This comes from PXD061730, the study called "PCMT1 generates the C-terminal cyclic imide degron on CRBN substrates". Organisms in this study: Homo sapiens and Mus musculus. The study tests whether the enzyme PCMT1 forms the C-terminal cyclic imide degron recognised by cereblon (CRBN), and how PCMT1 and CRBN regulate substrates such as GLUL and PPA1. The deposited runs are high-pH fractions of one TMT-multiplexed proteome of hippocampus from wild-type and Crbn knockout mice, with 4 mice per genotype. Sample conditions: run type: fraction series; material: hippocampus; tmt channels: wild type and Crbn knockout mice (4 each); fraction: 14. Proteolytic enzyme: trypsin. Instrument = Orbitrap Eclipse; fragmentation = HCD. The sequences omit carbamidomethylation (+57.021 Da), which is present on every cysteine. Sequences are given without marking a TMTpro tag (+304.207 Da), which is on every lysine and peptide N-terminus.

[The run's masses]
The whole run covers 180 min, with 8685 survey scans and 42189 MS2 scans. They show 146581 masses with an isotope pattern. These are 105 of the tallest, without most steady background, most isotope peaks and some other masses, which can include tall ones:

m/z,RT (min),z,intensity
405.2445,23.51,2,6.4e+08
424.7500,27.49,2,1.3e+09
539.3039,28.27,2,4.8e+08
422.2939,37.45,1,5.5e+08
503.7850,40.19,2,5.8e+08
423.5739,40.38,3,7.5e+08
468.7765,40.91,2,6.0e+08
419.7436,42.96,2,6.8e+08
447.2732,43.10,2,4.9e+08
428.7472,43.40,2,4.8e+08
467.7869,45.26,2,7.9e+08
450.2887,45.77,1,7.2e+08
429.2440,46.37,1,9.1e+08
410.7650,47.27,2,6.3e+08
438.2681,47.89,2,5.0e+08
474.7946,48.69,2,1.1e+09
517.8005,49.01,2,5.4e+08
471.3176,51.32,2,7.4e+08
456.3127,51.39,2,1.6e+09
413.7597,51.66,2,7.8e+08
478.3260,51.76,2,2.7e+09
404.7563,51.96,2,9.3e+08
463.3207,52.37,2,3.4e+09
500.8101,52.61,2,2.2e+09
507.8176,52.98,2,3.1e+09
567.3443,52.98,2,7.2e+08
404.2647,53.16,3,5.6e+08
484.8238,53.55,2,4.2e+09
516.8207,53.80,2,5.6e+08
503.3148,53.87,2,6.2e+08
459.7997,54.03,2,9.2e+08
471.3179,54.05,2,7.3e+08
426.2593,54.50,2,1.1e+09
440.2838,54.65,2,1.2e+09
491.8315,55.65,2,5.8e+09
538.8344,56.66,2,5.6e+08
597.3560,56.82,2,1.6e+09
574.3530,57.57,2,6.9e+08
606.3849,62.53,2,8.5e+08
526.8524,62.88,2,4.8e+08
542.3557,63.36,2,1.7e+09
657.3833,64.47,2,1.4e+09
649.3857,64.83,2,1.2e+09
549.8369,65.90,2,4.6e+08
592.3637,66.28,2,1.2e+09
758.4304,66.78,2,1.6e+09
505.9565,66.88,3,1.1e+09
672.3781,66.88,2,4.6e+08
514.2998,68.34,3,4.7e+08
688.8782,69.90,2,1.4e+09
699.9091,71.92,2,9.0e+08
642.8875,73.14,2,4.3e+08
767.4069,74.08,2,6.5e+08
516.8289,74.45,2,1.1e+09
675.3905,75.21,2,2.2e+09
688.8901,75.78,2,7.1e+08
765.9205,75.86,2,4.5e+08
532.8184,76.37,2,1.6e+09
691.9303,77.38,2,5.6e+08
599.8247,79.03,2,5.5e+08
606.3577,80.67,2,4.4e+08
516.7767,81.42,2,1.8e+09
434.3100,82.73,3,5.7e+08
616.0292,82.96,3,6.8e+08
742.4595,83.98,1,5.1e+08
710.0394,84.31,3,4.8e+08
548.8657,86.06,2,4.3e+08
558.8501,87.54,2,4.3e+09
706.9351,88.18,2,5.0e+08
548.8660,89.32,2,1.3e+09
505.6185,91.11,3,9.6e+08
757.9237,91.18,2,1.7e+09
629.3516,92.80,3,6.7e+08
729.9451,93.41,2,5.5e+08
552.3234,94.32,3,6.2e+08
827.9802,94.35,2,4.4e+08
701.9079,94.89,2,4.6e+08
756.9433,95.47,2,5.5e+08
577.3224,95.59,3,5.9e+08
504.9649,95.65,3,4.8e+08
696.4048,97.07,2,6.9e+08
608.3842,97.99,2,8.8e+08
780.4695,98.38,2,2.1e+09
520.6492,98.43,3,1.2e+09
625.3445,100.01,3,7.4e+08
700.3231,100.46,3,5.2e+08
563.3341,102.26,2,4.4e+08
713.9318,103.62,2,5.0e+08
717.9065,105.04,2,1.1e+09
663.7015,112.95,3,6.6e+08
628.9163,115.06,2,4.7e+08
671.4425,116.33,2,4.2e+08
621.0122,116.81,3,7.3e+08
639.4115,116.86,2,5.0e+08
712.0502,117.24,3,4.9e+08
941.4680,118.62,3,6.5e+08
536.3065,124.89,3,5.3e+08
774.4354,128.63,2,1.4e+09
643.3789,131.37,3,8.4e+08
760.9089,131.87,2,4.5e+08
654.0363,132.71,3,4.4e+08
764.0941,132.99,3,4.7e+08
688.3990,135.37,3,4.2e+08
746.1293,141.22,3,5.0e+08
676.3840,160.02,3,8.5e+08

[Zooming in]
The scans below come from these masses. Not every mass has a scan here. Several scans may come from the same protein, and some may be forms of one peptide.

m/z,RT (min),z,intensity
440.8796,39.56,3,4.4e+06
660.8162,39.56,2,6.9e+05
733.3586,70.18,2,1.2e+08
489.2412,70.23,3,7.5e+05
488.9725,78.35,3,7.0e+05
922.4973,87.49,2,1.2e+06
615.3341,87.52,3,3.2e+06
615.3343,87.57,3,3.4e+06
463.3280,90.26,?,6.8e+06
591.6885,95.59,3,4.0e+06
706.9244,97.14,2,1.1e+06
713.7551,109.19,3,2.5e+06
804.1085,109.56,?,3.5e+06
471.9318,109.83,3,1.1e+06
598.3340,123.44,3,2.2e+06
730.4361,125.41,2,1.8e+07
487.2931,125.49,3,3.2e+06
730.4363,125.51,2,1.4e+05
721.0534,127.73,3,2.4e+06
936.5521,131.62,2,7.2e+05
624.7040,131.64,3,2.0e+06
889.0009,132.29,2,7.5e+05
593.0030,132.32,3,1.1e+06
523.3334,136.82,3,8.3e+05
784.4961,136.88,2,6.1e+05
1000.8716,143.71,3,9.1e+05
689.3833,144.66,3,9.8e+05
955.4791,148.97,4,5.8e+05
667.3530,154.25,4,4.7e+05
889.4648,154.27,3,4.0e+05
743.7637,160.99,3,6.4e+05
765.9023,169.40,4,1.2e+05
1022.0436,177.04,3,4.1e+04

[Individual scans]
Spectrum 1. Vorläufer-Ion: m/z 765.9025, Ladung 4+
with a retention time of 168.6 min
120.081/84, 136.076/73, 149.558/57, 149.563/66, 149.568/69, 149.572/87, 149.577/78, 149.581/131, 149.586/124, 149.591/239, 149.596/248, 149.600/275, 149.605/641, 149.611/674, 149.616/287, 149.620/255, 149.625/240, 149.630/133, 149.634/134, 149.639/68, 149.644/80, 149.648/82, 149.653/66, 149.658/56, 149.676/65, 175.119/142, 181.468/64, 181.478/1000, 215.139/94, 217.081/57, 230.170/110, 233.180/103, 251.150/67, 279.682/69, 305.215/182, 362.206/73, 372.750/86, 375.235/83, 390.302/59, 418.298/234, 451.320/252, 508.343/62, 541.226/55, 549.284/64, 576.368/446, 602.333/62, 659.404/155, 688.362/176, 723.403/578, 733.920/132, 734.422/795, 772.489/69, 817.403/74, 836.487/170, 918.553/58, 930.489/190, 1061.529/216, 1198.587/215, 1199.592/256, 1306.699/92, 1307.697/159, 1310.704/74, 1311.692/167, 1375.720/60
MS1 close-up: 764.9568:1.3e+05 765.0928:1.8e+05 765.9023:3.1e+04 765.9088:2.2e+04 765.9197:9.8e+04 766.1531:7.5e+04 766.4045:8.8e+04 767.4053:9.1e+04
ID: ITGM[Oxidation]LLEIDNSELLHMLESPESLR
ID confidence: very high, 99%
Marked peaks:
175.119 → y1
305.215 → tag ion
375.235 → y3
390.302 → a1
418.298 → b1
576.368 → b3
659.404 → b4-CH4SO
688.362 → y6
723.403 → b4
772.489 → b5-CH4SO
817.403 → y7
836.487 → b5
930.489 → y8
1061.529 → y9
1198.587 → y10
1199.592 → y10 13C

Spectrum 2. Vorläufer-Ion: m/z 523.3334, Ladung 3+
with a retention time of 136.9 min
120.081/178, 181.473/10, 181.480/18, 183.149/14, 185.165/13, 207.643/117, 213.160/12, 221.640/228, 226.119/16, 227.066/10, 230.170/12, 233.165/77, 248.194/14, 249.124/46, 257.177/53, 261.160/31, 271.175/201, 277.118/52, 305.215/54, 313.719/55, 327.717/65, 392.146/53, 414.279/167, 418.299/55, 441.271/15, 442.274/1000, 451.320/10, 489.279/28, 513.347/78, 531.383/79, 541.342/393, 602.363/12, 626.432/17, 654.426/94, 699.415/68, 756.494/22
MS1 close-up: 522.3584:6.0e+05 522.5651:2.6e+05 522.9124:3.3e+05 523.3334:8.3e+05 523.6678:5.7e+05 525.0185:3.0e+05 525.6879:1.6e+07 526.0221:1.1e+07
ID: LIPQIPISINR
ID confidence: high, 90%
Marked peaks:
305.215 → tag ion
418.299 → b1
489.279 → y4
531.383 → b2
602.363 → y5
699.415 → y6
756.494 → b4

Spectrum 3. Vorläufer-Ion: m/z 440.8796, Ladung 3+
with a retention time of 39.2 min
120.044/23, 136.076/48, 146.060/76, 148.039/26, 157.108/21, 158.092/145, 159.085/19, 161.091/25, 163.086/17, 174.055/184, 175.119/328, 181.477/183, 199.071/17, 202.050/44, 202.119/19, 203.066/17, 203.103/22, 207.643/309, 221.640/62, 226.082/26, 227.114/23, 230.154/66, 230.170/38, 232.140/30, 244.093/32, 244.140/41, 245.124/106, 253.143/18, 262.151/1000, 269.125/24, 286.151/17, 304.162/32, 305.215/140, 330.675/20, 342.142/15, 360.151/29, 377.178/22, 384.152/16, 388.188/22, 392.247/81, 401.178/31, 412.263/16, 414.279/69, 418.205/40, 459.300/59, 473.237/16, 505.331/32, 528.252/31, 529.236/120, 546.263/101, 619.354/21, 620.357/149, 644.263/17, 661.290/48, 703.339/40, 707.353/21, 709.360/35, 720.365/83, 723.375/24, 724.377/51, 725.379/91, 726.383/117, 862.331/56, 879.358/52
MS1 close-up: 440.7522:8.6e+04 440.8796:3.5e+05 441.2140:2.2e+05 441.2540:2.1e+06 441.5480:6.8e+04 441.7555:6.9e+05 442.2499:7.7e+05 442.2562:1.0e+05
ID: HW[Dioxidation]DQNER
ID confidence: high, 90%
Marked peaks:
157.108 → y1-H2O
158.092 → y1-NH3
175.119 → y1
221.640 → b1(2+)
286.151 → y2-H2O
304.162 → y2
305.215 → tag ion
330.675 → b2(2+)
388.188 → b3(2+)
401.178 → y3-NH3
414.279 → a1
418.205 → y3
528.252 → y4-H2O
529.236 → y4-NH3
546.263 → y4
644.263 → y5-NH3
661.290 → y5
862.331 → y6-NH3
879.358 → y6

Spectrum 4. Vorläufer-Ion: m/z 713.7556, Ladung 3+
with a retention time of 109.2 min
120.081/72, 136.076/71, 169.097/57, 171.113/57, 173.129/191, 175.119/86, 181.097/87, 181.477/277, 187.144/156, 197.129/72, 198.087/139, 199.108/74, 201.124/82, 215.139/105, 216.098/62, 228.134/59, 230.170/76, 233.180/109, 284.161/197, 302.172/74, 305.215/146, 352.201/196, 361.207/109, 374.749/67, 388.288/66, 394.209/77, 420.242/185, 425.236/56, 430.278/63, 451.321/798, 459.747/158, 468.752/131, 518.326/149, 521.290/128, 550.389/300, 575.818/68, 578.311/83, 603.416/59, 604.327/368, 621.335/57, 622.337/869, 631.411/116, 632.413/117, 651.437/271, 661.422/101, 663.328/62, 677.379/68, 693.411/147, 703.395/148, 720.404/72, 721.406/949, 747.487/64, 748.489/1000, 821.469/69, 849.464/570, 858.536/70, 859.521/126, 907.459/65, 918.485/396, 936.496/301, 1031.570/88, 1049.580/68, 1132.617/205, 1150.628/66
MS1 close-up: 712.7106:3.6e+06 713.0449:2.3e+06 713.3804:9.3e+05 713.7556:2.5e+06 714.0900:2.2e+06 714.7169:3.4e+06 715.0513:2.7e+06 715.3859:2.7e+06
ID: DTTVQSLTLQPTVK
ID confidence: very high, 99%
Marked peaks:
171.113 → int PT-CO
173.129 → int TV-CO
181.097 → int PT-H2O
187.144 → int LT-CO
197.129 → int LT-H2O
198.087 → int QS-H2O
199.108 → int PT
201.124 → int TV
215.139 → int LT
216.098 → int QS
228.134 → int VQ
284.161 → int TTV-H2O
302.172 → int TTV
305.215 → tag ion
374.749 → y4(2+)
420.242 → b1
451.321 → y1
521.290 → b2
550.389 → y2
604.327 → b3-H2O
622.337 → b3
651.437 → y3
693.411 → a4
703.395 → b4-H2O
721.406 → b4
748.489 → y4
821.469 → a5
849.464 → b5
858.536 → y5-H2O
859.521 → y5-NH3
918.485 → b6-H2O
936.496 → b6
1031.570 → b7-H2O
1049.580 → b7
1132.617 → b8-H2O
1150.628 → b8

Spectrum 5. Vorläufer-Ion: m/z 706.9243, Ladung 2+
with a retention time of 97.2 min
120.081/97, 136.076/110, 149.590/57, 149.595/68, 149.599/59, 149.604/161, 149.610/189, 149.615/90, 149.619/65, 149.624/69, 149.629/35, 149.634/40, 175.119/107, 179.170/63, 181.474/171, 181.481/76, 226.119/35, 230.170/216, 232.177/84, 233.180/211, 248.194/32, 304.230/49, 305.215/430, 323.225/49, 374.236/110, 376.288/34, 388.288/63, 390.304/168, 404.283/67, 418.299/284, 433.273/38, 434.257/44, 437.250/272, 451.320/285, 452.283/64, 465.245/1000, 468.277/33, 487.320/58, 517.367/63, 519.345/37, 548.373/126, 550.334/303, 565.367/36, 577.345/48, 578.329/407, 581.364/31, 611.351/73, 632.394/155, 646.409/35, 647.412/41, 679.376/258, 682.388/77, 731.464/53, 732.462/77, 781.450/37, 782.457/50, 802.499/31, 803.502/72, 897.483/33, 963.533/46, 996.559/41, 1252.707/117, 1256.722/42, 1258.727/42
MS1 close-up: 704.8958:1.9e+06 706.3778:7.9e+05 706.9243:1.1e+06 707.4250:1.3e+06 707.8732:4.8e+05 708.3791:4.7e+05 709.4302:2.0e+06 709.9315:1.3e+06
ID: LVDVACK
ID confidence: very high, 99%
Marked peaks:
305.215 → tag ion
390.304 → a1
418.299 → b1
451.320 → y1
517.367 → b2
611.351 → y2
632.394 → b3
682.388 → y3
731.464 → b4
781.450 → y4
802.499 → b5

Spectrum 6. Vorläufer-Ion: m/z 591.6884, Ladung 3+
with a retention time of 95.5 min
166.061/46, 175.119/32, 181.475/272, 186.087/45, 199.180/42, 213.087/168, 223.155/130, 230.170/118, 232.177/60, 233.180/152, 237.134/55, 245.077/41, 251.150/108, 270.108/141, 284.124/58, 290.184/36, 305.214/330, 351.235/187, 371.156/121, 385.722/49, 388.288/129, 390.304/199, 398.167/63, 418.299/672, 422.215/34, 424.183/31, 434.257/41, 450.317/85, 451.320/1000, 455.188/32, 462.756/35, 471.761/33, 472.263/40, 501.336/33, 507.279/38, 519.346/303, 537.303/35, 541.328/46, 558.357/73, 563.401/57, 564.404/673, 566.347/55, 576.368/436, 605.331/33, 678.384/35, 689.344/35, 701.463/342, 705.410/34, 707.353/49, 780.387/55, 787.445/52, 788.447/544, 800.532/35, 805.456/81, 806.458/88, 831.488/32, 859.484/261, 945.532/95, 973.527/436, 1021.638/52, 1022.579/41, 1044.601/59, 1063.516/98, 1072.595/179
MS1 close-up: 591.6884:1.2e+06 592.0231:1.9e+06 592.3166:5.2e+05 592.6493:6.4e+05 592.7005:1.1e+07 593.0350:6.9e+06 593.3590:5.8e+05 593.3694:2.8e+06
ID: ITGPDANVHLK
ID confidence: very high, 99%
Marked peaks:
186.087 → int AN
213.087 → int PD
223.155 → int HL-CO
237.134 → int VH
251.150 → int HL
270.108 → int GPD
284.124 → int PDA
305.214 → tag ion
351.235 → y3(2+)
371.156 → int TGPD
390.304 → a1
398.167 → int PDAN
418.299 → b1
422.215 → int ANVH
451.320 → y1
501.336 → b2-H2O
519.346 → b2
558.357 → b3-H2O
564.404 → y2
576.368 → b3
605.331 → b9(2+)
678.384 → y10(2+)
701.463 → y3
788.447 → b5
800.532 → y4
831.488 → a6
859.484 → b6
945.532 → a7
973.527 → b7
1044.601 → a8
1072.595 → b8

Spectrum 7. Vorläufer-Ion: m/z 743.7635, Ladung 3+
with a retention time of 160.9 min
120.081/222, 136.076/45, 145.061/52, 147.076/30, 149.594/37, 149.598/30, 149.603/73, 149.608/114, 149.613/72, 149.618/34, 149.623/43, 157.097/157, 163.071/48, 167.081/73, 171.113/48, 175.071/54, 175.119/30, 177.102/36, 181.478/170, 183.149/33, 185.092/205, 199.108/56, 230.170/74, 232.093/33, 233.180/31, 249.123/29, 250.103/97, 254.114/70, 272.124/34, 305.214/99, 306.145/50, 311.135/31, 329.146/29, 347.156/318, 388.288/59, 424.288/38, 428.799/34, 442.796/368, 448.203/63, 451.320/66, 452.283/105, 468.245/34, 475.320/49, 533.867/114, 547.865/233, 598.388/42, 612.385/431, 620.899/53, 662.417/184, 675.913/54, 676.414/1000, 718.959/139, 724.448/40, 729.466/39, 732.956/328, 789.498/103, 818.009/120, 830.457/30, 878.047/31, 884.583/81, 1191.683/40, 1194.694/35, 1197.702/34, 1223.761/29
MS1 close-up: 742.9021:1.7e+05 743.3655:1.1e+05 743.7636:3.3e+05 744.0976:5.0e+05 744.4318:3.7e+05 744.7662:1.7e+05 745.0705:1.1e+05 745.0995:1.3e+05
ID: FKPIEQLLGFTPSSG
ID confidence: very high, 99%
Marked peaks:
120.081 → F immonium
145.061 → y2-H2O
147.076 → int SS-CO
157.097 → int PS-CO
163.071 → y2
167.081 → int PS-H2O
171.113 → int LG
175.071 → int SS
185.092 → int PS
199.108 → int TP
232.093 → y3-H2O
249.123 → int FT
250.103 → y3
254.114 → int PSS-H2O
272.124 → int PSS
305.214 → tag ion
306.145 → int GFT
329.146 → y4-H2O
347.156 → y4
424.288 → a1
442.796 → b2(2+)
448.203 → y5
452.283 → b1
468.245 → int PIEQ
547.865 → b4(2+)
612.385 → b5(2+)
676.414 → b6(2+)
724.448 → b7-NH3(2+)
732.956 → b7(2+)
789.498 → b8(2+)
818.009 → b9(2+)
884.583 → b2
1223.761 → b5

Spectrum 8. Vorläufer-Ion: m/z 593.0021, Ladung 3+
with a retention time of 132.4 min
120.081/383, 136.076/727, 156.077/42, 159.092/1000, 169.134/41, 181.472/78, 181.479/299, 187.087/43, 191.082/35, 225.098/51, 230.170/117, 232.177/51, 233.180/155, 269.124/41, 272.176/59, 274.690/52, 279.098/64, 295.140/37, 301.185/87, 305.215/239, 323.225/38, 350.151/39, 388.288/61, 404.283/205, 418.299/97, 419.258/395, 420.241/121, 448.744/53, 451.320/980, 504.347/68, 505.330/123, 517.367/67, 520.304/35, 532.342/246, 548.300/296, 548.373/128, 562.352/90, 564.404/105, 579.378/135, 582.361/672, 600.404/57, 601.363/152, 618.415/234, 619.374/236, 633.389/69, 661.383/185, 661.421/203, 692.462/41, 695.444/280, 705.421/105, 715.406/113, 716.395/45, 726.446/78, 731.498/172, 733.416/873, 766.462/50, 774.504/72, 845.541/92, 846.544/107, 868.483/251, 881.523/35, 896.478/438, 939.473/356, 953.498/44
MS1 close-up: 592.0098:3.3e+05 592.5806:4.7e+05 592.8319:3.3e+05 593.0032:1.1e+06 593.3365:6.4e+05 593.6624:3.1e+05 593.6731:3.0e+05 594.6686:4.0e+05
ID: NLSNYWLMK
ID confidence: very high, 99%
Marked peaks:
136.076 → Y immonium
159.092 → W immonium
305.215 → tag ion
350.151 → int YW
419.258 → b1
451.320 → y1
504.347 → a2
532.342 → b2
582.361 → y2
601.363 → b3-H2O
619.374 → b3
695.444 → y3
705.421 → a4
715.406 → b4-H2O
716.395 → b4-NH3
733.416 → b4
868.483 → a5
881.523 → y4
896.478 → b5

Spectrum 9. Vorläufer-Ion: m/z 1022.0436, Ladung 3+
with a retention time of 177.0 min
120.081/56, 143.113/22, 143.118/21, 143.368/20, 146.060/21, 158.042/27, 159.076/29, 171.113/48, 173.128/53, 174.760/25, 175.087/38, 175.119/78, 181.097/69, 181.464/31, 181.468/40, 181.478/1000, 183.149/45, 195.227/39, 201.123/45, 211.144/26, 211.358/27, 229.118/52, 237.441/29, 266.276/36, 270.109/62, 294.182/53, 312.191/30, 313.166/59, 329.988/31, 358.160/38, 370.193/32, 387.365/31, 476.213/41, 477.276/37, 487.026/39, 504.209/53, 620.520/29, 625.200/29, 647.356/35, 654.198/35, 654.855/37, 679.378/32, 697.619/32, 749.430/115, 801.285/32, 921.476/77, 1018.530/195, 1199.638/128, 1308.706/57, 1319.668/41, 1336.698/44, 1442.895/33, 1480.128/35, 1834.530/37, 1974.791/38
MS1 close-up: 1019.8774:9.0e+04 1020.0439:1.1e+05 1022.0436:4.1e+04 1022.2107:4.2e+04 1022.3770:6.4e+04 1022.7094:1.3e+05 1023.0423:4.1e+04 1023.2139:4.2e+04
ID: no peptide assigned

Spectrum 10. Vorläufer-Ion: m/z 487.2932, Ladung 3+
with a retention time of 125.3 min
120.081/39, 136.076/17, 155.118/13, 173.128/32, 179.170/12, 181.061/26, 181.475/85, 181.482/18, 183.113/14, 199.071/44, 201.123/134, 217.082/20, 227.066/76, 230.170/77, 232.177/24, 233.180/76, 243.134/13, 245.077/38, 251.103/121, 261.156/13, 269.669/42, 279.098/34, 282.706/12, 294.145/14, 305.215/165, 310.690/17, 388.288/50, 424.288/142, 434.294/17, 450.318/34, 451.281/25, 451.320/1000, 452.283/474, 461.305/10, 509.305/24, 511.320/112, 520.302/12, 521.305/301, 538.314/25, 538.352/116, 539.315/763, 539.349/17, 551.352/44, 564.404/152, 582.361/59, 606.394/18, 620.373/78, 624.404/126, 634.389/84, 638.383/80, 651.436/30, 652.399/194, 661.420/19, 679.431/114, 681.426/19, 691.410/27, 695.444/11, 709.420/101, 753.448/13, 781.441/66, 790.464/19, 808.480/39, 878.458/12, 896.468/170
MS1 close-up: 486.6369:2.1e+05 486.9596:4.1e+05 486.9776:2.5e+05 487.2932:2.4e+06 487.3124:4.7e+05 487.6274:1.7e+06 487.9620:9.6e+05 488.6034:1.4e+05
ID: FSIEDLK
ID confidence: very high, 98%
Marked peaks:
120.081 → F immonium
173.128 → int SI-CO
183.113 → int SI-H2O
201.123 → int SI
217.082 → int ED-CO
227.066 → int ED-H2O
243.134 → int IE
245.077 → int ED
282.706 → y2(2+)
305.215 → tag ion
424.288 → a1
434.294 → y1-NH3
451.320 → y1
452.283 → b1
511.320 → a2
521.305 → b2-H2O
539.315 → b2
564.404 → y2
624.404 → a3
634.389 → b3-H2O
652.399 → b3
661.420 → y3-H2O
679.431 → y3
753.448 → a4
781.441 → b4
790.464 → y4-H2O
808.480 → y4
878.458 → b5-H2O
896.468 → b5

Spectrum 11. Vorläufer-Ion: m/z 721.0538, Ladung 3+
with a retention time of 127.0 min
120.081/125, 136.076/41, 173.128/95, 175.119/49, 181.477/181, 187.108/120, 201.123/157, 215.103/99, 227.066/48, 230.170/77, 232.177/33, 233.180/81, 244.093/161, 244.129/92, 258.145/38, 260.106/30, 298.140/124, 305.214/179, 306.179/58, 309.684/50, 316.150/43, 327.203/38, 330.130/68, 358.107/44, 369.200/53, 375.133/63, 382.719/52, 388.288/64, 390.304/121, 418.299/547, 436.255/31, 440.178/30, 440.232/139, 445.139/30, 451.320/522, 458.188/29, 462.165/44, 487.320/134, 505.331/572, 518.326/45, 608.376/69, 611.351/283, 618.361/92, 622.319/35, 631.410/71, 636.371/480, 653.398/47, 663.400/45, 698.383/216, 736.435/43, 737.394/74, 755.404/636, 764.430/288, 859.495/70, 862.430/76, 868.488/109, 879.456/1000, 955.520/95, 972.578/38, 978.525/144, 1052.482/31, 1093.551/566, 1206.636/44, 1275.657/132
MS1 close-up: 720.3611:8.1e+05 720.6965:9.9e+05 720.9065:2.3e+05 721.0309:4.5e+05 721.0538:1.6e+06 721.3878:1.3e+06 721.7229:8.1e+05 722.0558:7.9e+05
ID: ISMQDVDLSLGSCK
ID confidence: very high, 99%
Marked peaks:
173.128 → int LS-CO
187.108 → int DV-CO
201.123 → int LS
215.103 → int DV
244.093 → int QD
258.145 → int SLG
260.106 → int MQ
298.140 → int DLS-H2O
305.214 → tag ion
306.179 → y2(2+)
316.150 → int DLS
330.130 → int DVD
369.200 → y4-H2O(2+)
375.133 → int MQD
390.304 → a1
418.299 → b1
451.320 → y1
458.188 → int QDVD
462.165 → int SMQD
487.320 → b2-H2O
505.331 → b2
608.376 → a3
611.351 → y2
618.361 → b3-H2O
636.371 → b3
698.383 → y3
736.435 → a4
737.394 → y4-H2O
755.404 → y4
764.430 → b4
862.430 → b5-NH3
868.488 → y5
879.456 → b5
955.520 → y6
978.525 → b6
1093.551 → b7
1206.636 → b8
1275.657 → b9-H2O

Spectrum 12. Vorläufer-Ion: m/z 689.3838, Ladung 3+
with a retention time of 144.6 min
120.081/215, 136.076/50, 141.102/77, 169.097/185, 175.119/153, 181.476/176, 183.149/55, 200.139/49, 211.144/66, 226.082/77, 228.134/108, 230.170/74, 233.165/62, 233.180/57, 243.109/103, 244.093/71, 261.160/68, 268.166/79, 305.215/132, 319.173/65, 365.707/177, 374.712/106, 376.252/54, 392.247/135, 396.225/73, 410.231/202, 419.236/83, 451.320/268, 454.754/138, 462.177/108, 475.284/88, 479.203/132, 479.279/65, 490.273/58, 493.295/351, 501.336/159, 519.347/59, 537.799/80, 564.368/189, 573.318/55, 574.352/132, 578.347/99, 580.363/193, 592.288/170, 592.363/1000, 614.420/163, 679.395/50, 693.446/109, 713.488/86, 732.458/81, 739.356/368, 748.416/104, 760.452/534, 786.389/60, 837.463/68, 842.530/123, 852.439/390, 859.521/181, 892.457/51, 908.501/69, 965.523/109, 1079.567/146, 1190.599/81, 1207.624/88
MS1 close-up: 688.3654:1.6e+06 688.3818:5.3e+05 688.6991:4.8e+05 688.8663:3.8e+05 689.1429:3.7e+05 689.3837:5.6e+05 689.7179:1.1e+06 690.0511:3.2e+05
ID: STVPAVQNLLFLCGSR
ID confidence: very high, 99%
Marked peaks:
120.081 → F immonium
141.102 → int PA-CO
169.097 → int PA
175.119 → y1
200.139 → int VQ-CO
228.134 → int VQ
233.165 → int LF-CO
243.109 → int QN
261.160 → int LF
268.166 → int VPA
305.215 → tag ion
319.173 → y3
392.247 → b1
396.225 → int PAVQ
462.177 → y4-NH3
475.284 → b2-H2O
479.203 → y4
493.295 → b2
564.368 → a3
574.352 → b3-H2O
592.288 → y5
592.363 → b3
732.458 → a5
739.356 → y6
760.452 → b5
852.439 → y7
859.521 → b6
965.523 → y8
1079.567 → y9
1190.599 → y10-NH3
1207.624 → y10

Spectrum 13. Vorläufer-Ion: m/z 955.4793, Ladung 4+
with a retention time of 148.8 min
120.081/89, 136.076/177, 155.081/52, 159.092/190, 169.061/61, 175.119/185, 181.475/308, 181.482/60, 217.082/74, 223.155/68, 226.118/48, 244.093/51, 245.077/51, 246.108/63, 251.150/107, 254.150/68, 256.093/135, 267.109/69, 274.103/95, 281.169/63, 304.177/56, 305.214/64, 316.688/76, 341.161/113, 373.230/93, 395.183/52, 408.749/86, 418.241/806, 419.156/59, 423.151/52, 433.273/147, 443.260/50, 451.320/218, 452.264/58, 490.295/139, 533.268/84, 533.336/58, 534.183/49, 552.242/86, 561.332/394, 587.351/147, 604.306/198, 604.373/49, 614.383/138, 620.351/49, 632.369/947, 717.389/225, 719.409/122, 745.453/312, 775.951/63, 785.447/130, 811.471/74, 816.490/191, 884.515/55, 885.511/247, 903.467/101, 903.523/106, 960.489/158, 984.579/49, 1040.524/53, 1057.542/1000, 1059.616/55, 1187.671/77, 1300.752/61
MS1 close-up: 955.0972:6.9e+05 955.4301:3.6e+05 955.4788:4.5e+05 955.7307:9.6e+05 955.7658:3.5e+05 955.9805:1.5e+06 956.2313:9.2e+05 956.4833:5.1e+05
ID: QGAALASVGQLHLAWHEGLDQCDPGWLADGSVR
ID confidence: very high, 99%
Marked peaks:
155.081 → int PG
159.092 → W immonium
175.119 → y1
223.155 → int LH-CO
244.093 → int DQ
251.150 → int LH
267.109 → int HE
305.214 → tag ion
341.161 → int PGW
395.183 → int AWH
418.241 → y4
433.273 → b1
490.295 → b2
533.268 → y5
533.336 → a3
561.332 → b3
604.306 → y6
604.373 → a4
632.369 → b4
717.389 → y7
719.409 → b12(2+)
745.453 → b5
775.951 → b13(2+)
811.471 → b14(2+)
816.490 → b6
885.511 → b7-H2O
903.467 → y8
903.523 → b7
960.489 → y9
984.579 → b8-H2O
1040.524 → y10-NH3
1057.542 → y10
1059.616 → b9
1187.671 → b10
1300.752 → b11

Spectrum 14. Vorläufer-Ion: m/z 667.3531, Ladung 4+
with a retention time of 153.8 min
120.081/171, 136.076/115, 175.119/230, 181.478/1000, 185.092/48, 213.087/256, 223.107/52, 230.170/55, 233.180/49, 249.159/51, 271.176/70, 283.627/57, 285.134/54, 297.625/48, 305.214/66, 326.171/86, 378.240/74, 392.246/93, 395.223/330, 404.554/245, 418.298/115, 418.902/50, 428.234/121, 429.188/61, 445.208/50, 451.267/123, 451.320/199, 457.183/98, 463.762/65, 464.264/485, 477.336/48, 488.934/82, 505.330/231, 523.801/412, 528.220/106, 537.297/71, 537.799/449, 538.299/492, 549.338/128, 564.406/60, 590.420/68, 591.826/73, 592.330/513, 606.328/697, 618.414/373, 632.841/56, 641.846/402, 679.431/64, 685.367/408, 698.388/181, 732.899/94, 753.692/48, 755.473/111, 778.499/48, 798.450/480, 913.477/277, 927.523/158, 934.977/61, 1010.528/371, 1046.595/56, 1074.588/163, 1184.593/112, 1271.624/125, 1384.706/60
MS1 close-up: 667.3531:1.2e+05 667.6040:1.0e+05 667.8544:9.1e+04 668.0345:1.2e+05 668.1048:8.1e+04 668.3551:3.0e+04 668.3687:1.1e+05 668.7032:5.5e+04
ID: SLLHGDFHALSSSPDLFSYIR
ID confidence: very high, 99%
Marked peaks:
120.081 → F immonium
136.076 → Y immonium
175.119 → y1
185.092 → int SP
213.087 → int PD
271.176 → y2-NH3
285.134 → int FH
305.214 → tag ion
326.171 → int PDL
378.240 → b4(2+)
392.246 → b1
404.554 → b8(3+)
428.234 → b9(3+)
451.267 → y3
457.183 → int HGDF
464.264 → b6(2+)
477.336 → a2
505.330 → b2
537.799 → b7(2+)
538.299 → y4
590.420 → a3
606.328 → b8(2+)
618.414 → b3
632.841 → b9-H2O(2+)
641.846 → b9(2+)
685.367 → y5
698.388 → b10(2+)
732.899 → b11-H2O(2+)
755.473 → b4
798.450 → y6
913.477 → y7
927.523 → b6
934.977 → b15(2+)
1010.528 → y8
1046.595 → a7
1074.588 → b7
1184.593 → y10
1271.624 → y11
1384.706 → y12

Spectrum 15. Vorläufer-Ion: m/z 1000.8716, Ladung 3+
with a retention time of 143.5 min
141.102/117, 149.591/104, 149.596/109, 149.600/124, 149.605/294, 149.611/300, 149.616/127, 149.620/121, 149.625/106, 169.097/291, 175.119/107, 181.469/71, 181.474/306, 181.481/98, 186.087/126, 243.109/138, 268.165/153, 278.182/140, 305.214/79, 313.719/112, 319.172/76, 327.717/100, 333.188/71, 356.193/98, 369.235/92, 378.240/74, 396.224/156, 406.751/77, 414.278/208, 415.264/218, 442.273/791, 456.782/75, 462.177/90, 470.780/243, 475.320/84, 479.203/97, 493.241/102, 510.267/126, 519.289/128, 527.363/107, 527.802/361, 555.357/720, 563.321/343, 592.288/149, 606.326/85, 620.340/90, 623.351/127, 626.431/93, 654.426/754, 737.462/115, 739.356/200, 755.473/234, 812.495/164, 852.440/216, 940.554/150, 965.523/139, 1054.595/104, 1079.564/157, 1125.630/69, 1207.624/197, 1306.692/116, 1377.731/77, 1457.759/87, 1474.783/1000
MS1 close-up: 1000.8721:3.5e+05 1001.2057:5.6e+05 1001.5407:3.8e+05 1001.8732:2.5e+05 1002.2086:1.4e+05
Against scan 12, the neutral mass is about 934.46 Da heavier. Shared peaks include that scan's y3, y4, y5, y6, y7, y8, y9 and y10.
ID: HLVTGQNANSTVPAVQNLLFLCGSR
ID confidence: very high, 99%
Marked peaks:
141.102 → int PA-CO
169.097 → int PA
175.119 → y1
186.087 → int GQ
243.109 → int QN
268.165 → int VPA
278.182 → b2(2+)
305.214 → tag ion
319.172 → y3
327.717 → b3(2+)
356.193 → int QNL
369.235 → b4-H2O(2+)
378.240 → b4(2+)
396.224 → int PAVQ
406.751 → b5(2+)
414.278 → a1
442.273 → b1
462.177 → y4-NH3
470.780 → b6(2+)
479.203 → y4
510.267 → int PAVQN
519.289 → b7-NH3(2+)
527.363 → a2
527.802 → b7(2+)
555.357 → b2
563.321 → b8(2+)
592.288 → y5
620.340 → b9(2+)
623.351 → int PAVQNL
626.431 → a3
654.426 → b3
737.462 → b4-H2O
739.356 → y6
755.473 → b4
812.495 → b5
852.440 → y7
940.554 → b6
965.523 → y8
1054.595 → b7
1079.564 → y9
1125.630 → b8
1207.624 → y10
1306.692 → y11
1377.731 → y12
1457.759 → y13-NH3
1474.783 → y13

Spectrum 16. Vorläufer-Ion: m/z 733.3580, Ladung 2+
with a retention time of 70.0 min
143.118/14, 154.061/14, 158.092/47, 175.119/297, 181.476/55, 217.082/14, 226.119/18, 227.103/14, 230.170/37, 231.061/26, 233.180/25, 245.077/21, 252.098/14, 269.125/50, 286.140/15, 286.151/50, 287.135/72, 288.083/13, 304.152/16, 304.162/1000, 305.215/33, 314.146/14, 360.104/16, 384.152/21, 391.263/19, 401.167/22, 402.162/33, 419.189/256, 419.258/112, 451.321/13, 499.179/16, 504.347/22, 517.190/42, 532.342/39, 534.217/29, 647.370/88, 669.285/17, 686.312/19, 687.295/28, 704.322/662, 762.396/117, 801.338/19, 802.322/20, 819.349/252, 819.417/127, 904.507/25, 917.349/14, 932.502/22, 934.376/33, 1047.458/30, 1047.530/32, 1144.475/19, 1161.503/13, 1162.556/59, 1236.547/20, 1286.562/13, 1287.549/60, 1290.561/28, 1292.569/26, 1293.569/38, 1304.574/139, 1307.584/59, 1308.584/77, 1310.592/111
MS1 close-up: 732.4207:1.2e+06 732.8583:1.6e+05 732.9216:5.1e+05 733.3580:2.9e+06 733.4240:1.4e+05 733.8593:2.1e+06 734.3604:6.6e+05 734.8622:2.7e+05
ID: NLDDGIDDER
ID confidence: very high, 99%
Marked peaks:
158.092 → y1-NH3
175.119 → y1
217.082 → int DE-CO
231.061 → int DD
245.077 → int DE
286.140 → int DGI
286.151 → y2-H2O
287.135 → y2-NH3
288.083 → int DDG
304.162 → y2
305.215 → tag ion
360.104 → int DDE
391.263 → a1
401.167 → int LDDG
402.162 → y3-NH3
419.189 → y3
419.258 → b1
504.347 → a2
517.190 → y4-NH3
532.342 → b2
534.217 → y4
647.370 → b3
686.312 → y6-H2O
687.295 → y6-NH3
704.322 → y6
762.396 → b4
801.338 → y7-H2O
802.322 → y7-NH3
819.349 → y7
819.417 → b5
904.507 → a6
917.349 → y8-NH3
932.502 → b6
934.376 → y8
1047.458 → y9
1047.530 → b7
1162.556 → b8

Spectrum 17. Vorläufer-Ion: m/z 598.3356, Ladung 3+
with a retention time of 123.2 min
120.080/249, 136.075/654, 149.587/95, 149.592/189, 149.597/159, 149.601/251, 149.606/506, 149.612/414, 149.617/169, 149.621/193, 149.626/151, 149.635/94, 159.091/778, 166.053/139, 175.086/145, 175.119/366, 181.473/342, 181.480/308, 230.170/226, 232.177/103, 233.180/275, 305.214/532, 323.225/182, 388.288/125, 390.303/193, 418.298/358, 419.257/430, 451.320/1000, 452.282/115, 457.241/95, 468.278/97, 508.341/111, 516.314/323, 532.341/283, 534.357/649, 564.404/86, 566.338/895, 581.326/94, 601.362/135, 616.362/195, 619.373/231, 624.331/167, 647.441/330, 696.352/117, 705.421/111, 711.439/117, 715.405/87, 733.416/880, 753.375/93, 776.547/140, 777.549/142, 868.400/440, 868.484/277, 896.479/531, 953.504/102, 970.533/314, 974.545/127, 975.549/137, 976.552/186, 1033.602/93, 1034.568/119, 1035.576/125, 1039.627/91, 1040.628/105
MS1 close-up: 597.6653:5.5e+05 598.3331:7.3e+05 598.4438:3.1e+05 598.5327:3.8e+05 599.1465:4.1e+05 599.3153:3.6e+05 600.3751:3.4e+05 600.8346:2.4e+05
Relative to scan 8, this peptide measures about 16.00 Da heavier. The peaks in common include that scan's b1, b2, b3, b4, b5 and y1. Moved by the same mass: that scan's y3 to 711.439.
ID: NLSNYWLM[Oxidation]K
ID confidence: very high, 98%
Marked peaks:
136.075 → Y immonium
159.091 → W immonium
305.214 → tag ion
419.257 → b1
451.320 → y1
532.341 → b2
534.357 → y2-CH4SO
581.326 → y2-NH3
601.362 → b3-H2O
619.373 → b3
647.441 → y3-CH4SO
705.421 → a4
711.439 → y3
715.405 → b4-H2O
733.416 → b4
868.484 → a5
896.479 → b5

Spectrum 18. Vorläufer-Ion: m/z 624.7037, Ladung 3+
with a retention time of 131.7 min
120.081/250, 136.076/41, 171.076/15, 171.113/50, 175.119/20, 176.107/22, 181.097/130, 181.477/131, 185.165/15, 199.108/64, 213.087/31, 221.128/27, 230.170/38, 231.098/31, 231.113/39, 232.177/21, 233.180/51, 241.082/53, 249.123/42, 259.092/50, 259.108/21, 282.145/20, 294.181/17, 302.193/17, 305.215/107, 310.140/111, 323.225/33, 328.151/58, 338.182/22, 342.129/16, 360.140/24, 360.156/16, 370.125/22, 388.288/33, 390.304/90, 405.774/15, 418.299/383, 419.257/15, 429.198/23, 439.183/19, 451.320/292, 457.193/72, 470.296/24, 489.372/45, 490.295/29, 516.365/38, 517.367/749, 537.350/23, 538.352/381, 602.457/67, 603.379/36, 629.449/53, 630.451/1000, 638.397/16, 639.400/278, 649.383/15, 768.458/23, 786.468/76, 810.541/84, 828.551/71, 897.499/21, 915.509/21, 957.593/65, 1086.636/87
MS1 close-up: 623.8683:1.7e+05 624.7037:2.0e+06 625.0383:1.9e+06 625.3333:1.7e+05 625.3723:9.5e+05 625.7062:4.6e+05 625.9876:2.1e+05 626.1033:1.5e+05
ID: LVLPTEEFTSK
ID confidence: very high, 99%
Marked peaks:
120.081 → F immonium
171.113 → int PT-CO
181.097 → int PT-H2O
199.108 → int PT
213.087 → int TE-H2O
221.128 → int FT-CO
231.098 → int TE
231.113 → int FT-H2O
241.082 → int EE-H2O
249.123 → int FT
259.092 → int EE
305.215 → tag ion
310.140 → int PTE-H2O
328.151 → int PTE
342.129 → int TEE-H2O
360.140 → int TEE
390.304 → a1
418.299 → b1
451.320 → y1
457.193 → int PTEE
489.372 → a2
517.367 → b2
538.352 → y2
602.457 → a3
630.451 → b3
639.400 → y3
768.458 → y4-H2O
786.468 → y4
810.541 → b5-H2O
828.551 → b5
897.499 → y5-H2O
915.509 → y5
957.593 → b6
1086.636 → b7

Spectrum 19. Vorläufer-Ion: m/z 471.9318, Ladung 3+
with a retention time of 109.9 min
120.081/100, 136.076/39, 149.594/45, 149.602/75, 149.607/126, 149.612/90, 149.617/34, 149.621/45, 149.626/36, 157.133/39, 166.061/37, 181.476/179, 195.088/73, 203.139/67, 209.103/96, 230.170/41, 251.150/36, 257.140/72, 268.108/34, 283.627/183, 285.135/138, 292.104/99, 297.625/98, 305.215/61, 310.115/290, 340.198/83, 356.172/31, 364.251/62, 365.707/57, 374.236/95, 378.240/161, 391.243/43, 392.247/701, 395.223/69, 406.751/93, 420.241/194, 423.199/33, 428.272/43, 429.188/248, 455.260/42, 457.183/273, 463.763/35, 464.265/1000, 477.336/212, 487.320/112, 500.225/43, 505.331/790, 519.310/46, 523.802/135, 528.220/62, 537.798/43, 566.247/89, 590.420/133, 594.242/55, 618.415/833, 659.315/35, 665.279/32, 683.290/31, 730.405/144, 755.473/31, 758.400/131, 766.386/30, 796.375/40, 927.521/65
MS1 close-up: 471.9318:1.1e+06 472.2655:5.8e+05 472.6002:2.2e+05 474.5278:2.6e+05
Against scan 14, the neutral mass is about 1252.61 Da lighter. The peaks in common include that scan's b1, b2, b3, b4, b4(2+), b6, b6(2+) and b7(2+).
ID: SLLHGDFHAL
ID confidence: very high, 99%
Marked peaks:
120.081 → F immonium
195.088 → int HG
203.139 → y2
209.103 → int HA
251.150 → int LH
257.140 → int FH-CO
285.135 → int FH
305.215 → tag ion
310.115 → int HGD
340.198 → y3
356.172 → int FHA
364.251 → a1
378.240 → b4(2+)
392.247 → b1
406.751 → b5(2+)
423.199 → int LHGD
455.260 → b6-H2O(2+)
457.183 → int HGDF
464.265 → b6(2+)
477.336 → a2
487.320 → b2-H2O
505.331 → b2
537.798 → b7(2+)
590.420 → a3
618.415 → b3
659.315 → y6
755.473 → b4
796.375 → y7
927.521 → b6

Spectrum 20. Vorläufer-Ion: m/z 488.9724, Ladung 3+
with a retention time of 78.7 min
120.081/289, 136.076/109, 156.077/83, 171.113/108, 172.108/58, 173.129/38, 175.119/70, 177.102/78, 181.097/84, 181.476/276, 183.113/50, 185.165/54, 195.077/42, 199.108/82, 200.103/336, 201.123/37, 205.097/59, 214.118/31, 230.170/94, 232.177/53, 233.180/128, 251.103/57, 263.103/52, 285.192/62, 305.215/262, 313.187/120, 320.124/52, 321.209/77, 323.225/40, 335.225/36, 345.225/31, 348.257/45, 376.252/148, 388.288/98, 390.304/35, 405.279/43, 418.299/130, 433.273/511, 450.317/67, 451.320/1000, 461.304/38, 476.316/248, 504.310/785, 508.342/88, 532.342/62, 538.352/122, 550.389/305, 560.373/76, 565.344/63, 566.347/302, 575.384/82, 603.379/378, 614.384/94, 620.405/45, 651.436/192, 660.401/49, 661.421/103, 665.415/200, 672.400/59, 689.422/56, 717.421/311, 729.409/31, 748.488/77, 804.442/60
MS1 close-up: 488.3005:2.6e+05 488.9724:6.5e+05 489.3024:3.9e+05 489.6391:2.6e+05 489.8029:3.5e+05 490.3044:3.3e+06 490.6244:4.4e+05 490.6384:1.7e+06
ID: AGAVNPTVK
ID confidence: very high, 99%
Marked peaks:
171.113 → int AV
173.129 → int TV-CO
181.097 → int PT-H2O
183.113 → int TV-H2O
199.108 → int PT
201.123 → int TV
214.118 → int VN
305.215 → tag ion
348.257 → a1
376.252 → b1
405.279 → a2
433.273 → b2
451.320 → y1
476.316 → a3
504.310 → b3
550.389 → y2
575.384 → a4
603.379 → b4
651.436 → y3
717.421 → b5
748.488 → y4

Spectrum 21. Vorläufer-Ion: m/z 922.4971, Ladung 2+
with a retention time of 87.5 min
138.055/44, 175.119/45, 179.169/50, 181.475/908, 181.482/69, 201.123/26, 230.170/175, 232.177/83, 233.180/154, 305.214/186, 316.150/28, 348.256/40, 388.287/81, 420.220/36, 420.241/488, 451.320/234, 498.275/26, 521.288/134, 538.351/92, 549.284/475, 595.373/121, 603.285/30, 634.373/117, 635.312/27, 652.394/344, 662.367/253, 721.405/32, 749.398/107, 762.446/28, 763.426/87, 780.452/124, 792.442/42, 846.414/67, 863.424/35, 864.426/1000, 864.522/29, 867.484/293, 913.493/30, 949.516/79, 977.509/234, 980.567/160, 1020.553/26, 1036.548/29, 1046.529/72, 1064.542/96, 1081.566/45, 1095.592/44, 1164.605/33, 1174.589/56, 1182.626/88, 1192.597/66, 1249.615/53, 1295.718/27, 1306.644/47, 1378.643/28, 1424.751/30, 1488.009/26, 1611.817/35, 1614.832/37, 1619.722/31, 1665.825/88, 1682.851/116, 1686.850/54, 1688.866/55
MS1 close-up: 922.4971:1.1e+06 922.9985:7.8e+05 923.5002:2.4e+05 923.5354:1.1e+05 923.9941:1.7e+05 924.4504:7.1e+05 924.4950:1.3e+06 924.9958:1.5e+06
ID: DELSDISQGGSK
ID confidence: very high, 99%
Marked peaks:
201.123 → int LS
305.214 → tag ion
316.150 → int LSD
420.241 → b1
451.320 → y1
521.288 → a2
538.351 → y2
549.284 → b2
595.373 → y3
634.373 → a3
652.394 → y4
662.367 → b3
721.405 → a4
749.398 → b4
762.446 → y5-H2O
763.426 → y5-NH3
780.452 → y5
846.414 → b5-H2O
864.426 → b5
867.484 → y6
913.493 → prec-H2O(2+)
949.516 → a6
977.509 → b6
980.567 → y7
1036.548 → a7
1046.529 → b7-H2O
1064.542 → b7
1095.592 → y8
1164.605 → y9-H2O
1174.589 → b8-H2O
1182.626 → y9
1192.597 → b8
1249.615 → b9
1295.718 → y10
1306.644 → b10
1424.751 → y11

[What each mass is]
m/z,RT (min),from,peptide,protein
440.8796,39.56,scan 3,HW[Dioxidation]DQNER,Slc3a2
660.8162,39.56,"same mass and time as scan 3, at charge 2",HW[Dioxidation]DQNER,Slc3a2
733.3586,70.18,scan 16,NLDDGIDDER,Pabpc1 (or a close relative)
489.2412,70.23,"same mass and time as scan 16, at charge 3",NLDDGIDDER,Pabpc1 (or a close relative)
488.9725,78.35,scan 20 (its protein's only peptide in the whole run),AGAVNPTVK,Dpp4 (rests on one peptide)
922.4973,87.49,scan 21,DELSDISQGGSK,Spag9
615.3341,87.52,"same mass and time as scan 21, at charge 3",DELSDISQGGSK,Spag9
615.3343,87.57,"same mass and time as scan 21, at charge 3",DELSDISQGGSK,Spag9
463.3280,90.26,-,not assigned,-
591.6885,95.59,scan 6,ITGPDANVHLK,Ahnak
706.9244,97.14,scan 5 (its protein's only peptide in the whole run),LVDVACK,Ints4 (or a close relative) (rests on one peptide)
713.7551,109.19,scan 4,DTTVQSLTLQPTVK,Vwa8
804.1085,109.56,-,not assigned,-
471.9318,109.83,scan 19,SLLHGDFHAL,Slc3a2
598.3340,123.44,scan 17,NLSNYWLM[Oxidation]K,Thyn1
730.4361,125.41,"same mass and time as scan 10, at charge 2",FSIEDLK,Thyn1
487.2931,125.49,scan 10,FSIEDLK,Thyn1
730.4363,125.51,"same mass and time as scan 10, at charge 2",FSIEDLK,Thyn1
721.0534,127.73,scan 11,ISMQDVDLSLGSCK,Ahnak
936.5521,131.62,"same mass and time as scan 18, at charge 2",LVLPTEEFTSK,Vwa8
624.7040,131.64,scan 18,LVLPTEEFTSK,Vwa8
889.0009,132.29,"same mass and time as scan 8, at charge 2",NLSNYWLMK,Thyn1
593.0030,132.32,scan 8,NLSNYWLMK,Thyn1
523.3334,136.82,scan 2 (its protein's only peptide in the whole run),LIPQIPISINR,Mto1 (rests on one peptide)
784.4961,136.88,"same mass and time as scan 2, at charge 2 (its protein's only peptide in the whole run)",LIPQIPISINR,Mto1 (rests on one peptide)
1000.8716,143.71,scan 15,HLVTGQNANSTVPAVQNLLFLCGSR,Gatd1
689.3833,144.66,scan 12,STVPAVQNLLFLCGSR,Gatd1
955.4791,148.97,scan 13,QGAALASVGQLHLAWHEGLDQCDPGWLADGSVR,Ncan
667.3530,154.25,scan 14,SLLHGDFHALSSSPDLFSYIR,Slc3a2
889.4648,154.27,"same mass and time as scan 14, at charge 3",SLLHGDFHALSSSPDLFSYIR,Slc3a2
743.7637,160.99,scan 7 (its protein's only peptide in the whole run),FKPIEQLLGFTPSSG,Anapc16 (rests on one peptide)
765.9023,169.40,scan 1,ITGM[Oxidation]LLEIDNSELLHMLESPESLR,Pabpc1 (or a close relative)
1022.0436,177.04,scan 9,not assigned,-

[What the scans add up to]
- Scans 1 and 16: 2 peptides of Polyadenylate-binding protein 1 (Pabpc1, P29341). These scans cover residues 300-309 and 581-604 of its 636 residues. Each could also come from a close relative.
- Scans 3, 14 and 19: 3 peptides of Amino acid transporter heavy chain SLC3A2 (Slc3a2, P10852). These scans cover residues 428-455 of its 526 residues.
- Scans 4 and 18: 2 peptides of von Willebrand factor A domain-containing protein 8 (Vwa8, Q8CC88). These scans cover residues 809-822 and 1204-1214 of its 1905 residues.
- Scans 6 and 11: 2 peptides of AHNAK nucleoprotein (Ahnak, E9Q616). These scans cover residues 506-519 and 4694-4704 of its 5656 residues.
- Scans 8, 10 and 17: 2 peptides of Thymocyte nuclear protein 1 (Thyn1, Q91YJ3). These scans cover residues 53-61 and 76-82 of its 226 residues.
- Scans 12 and 15: 2 peptides of Glutamine amidotransferase-like class 1 domain-containing protein 1 (Gatd1, Q8BFQ8). These scans cover residues 195-219 of its 220 residues.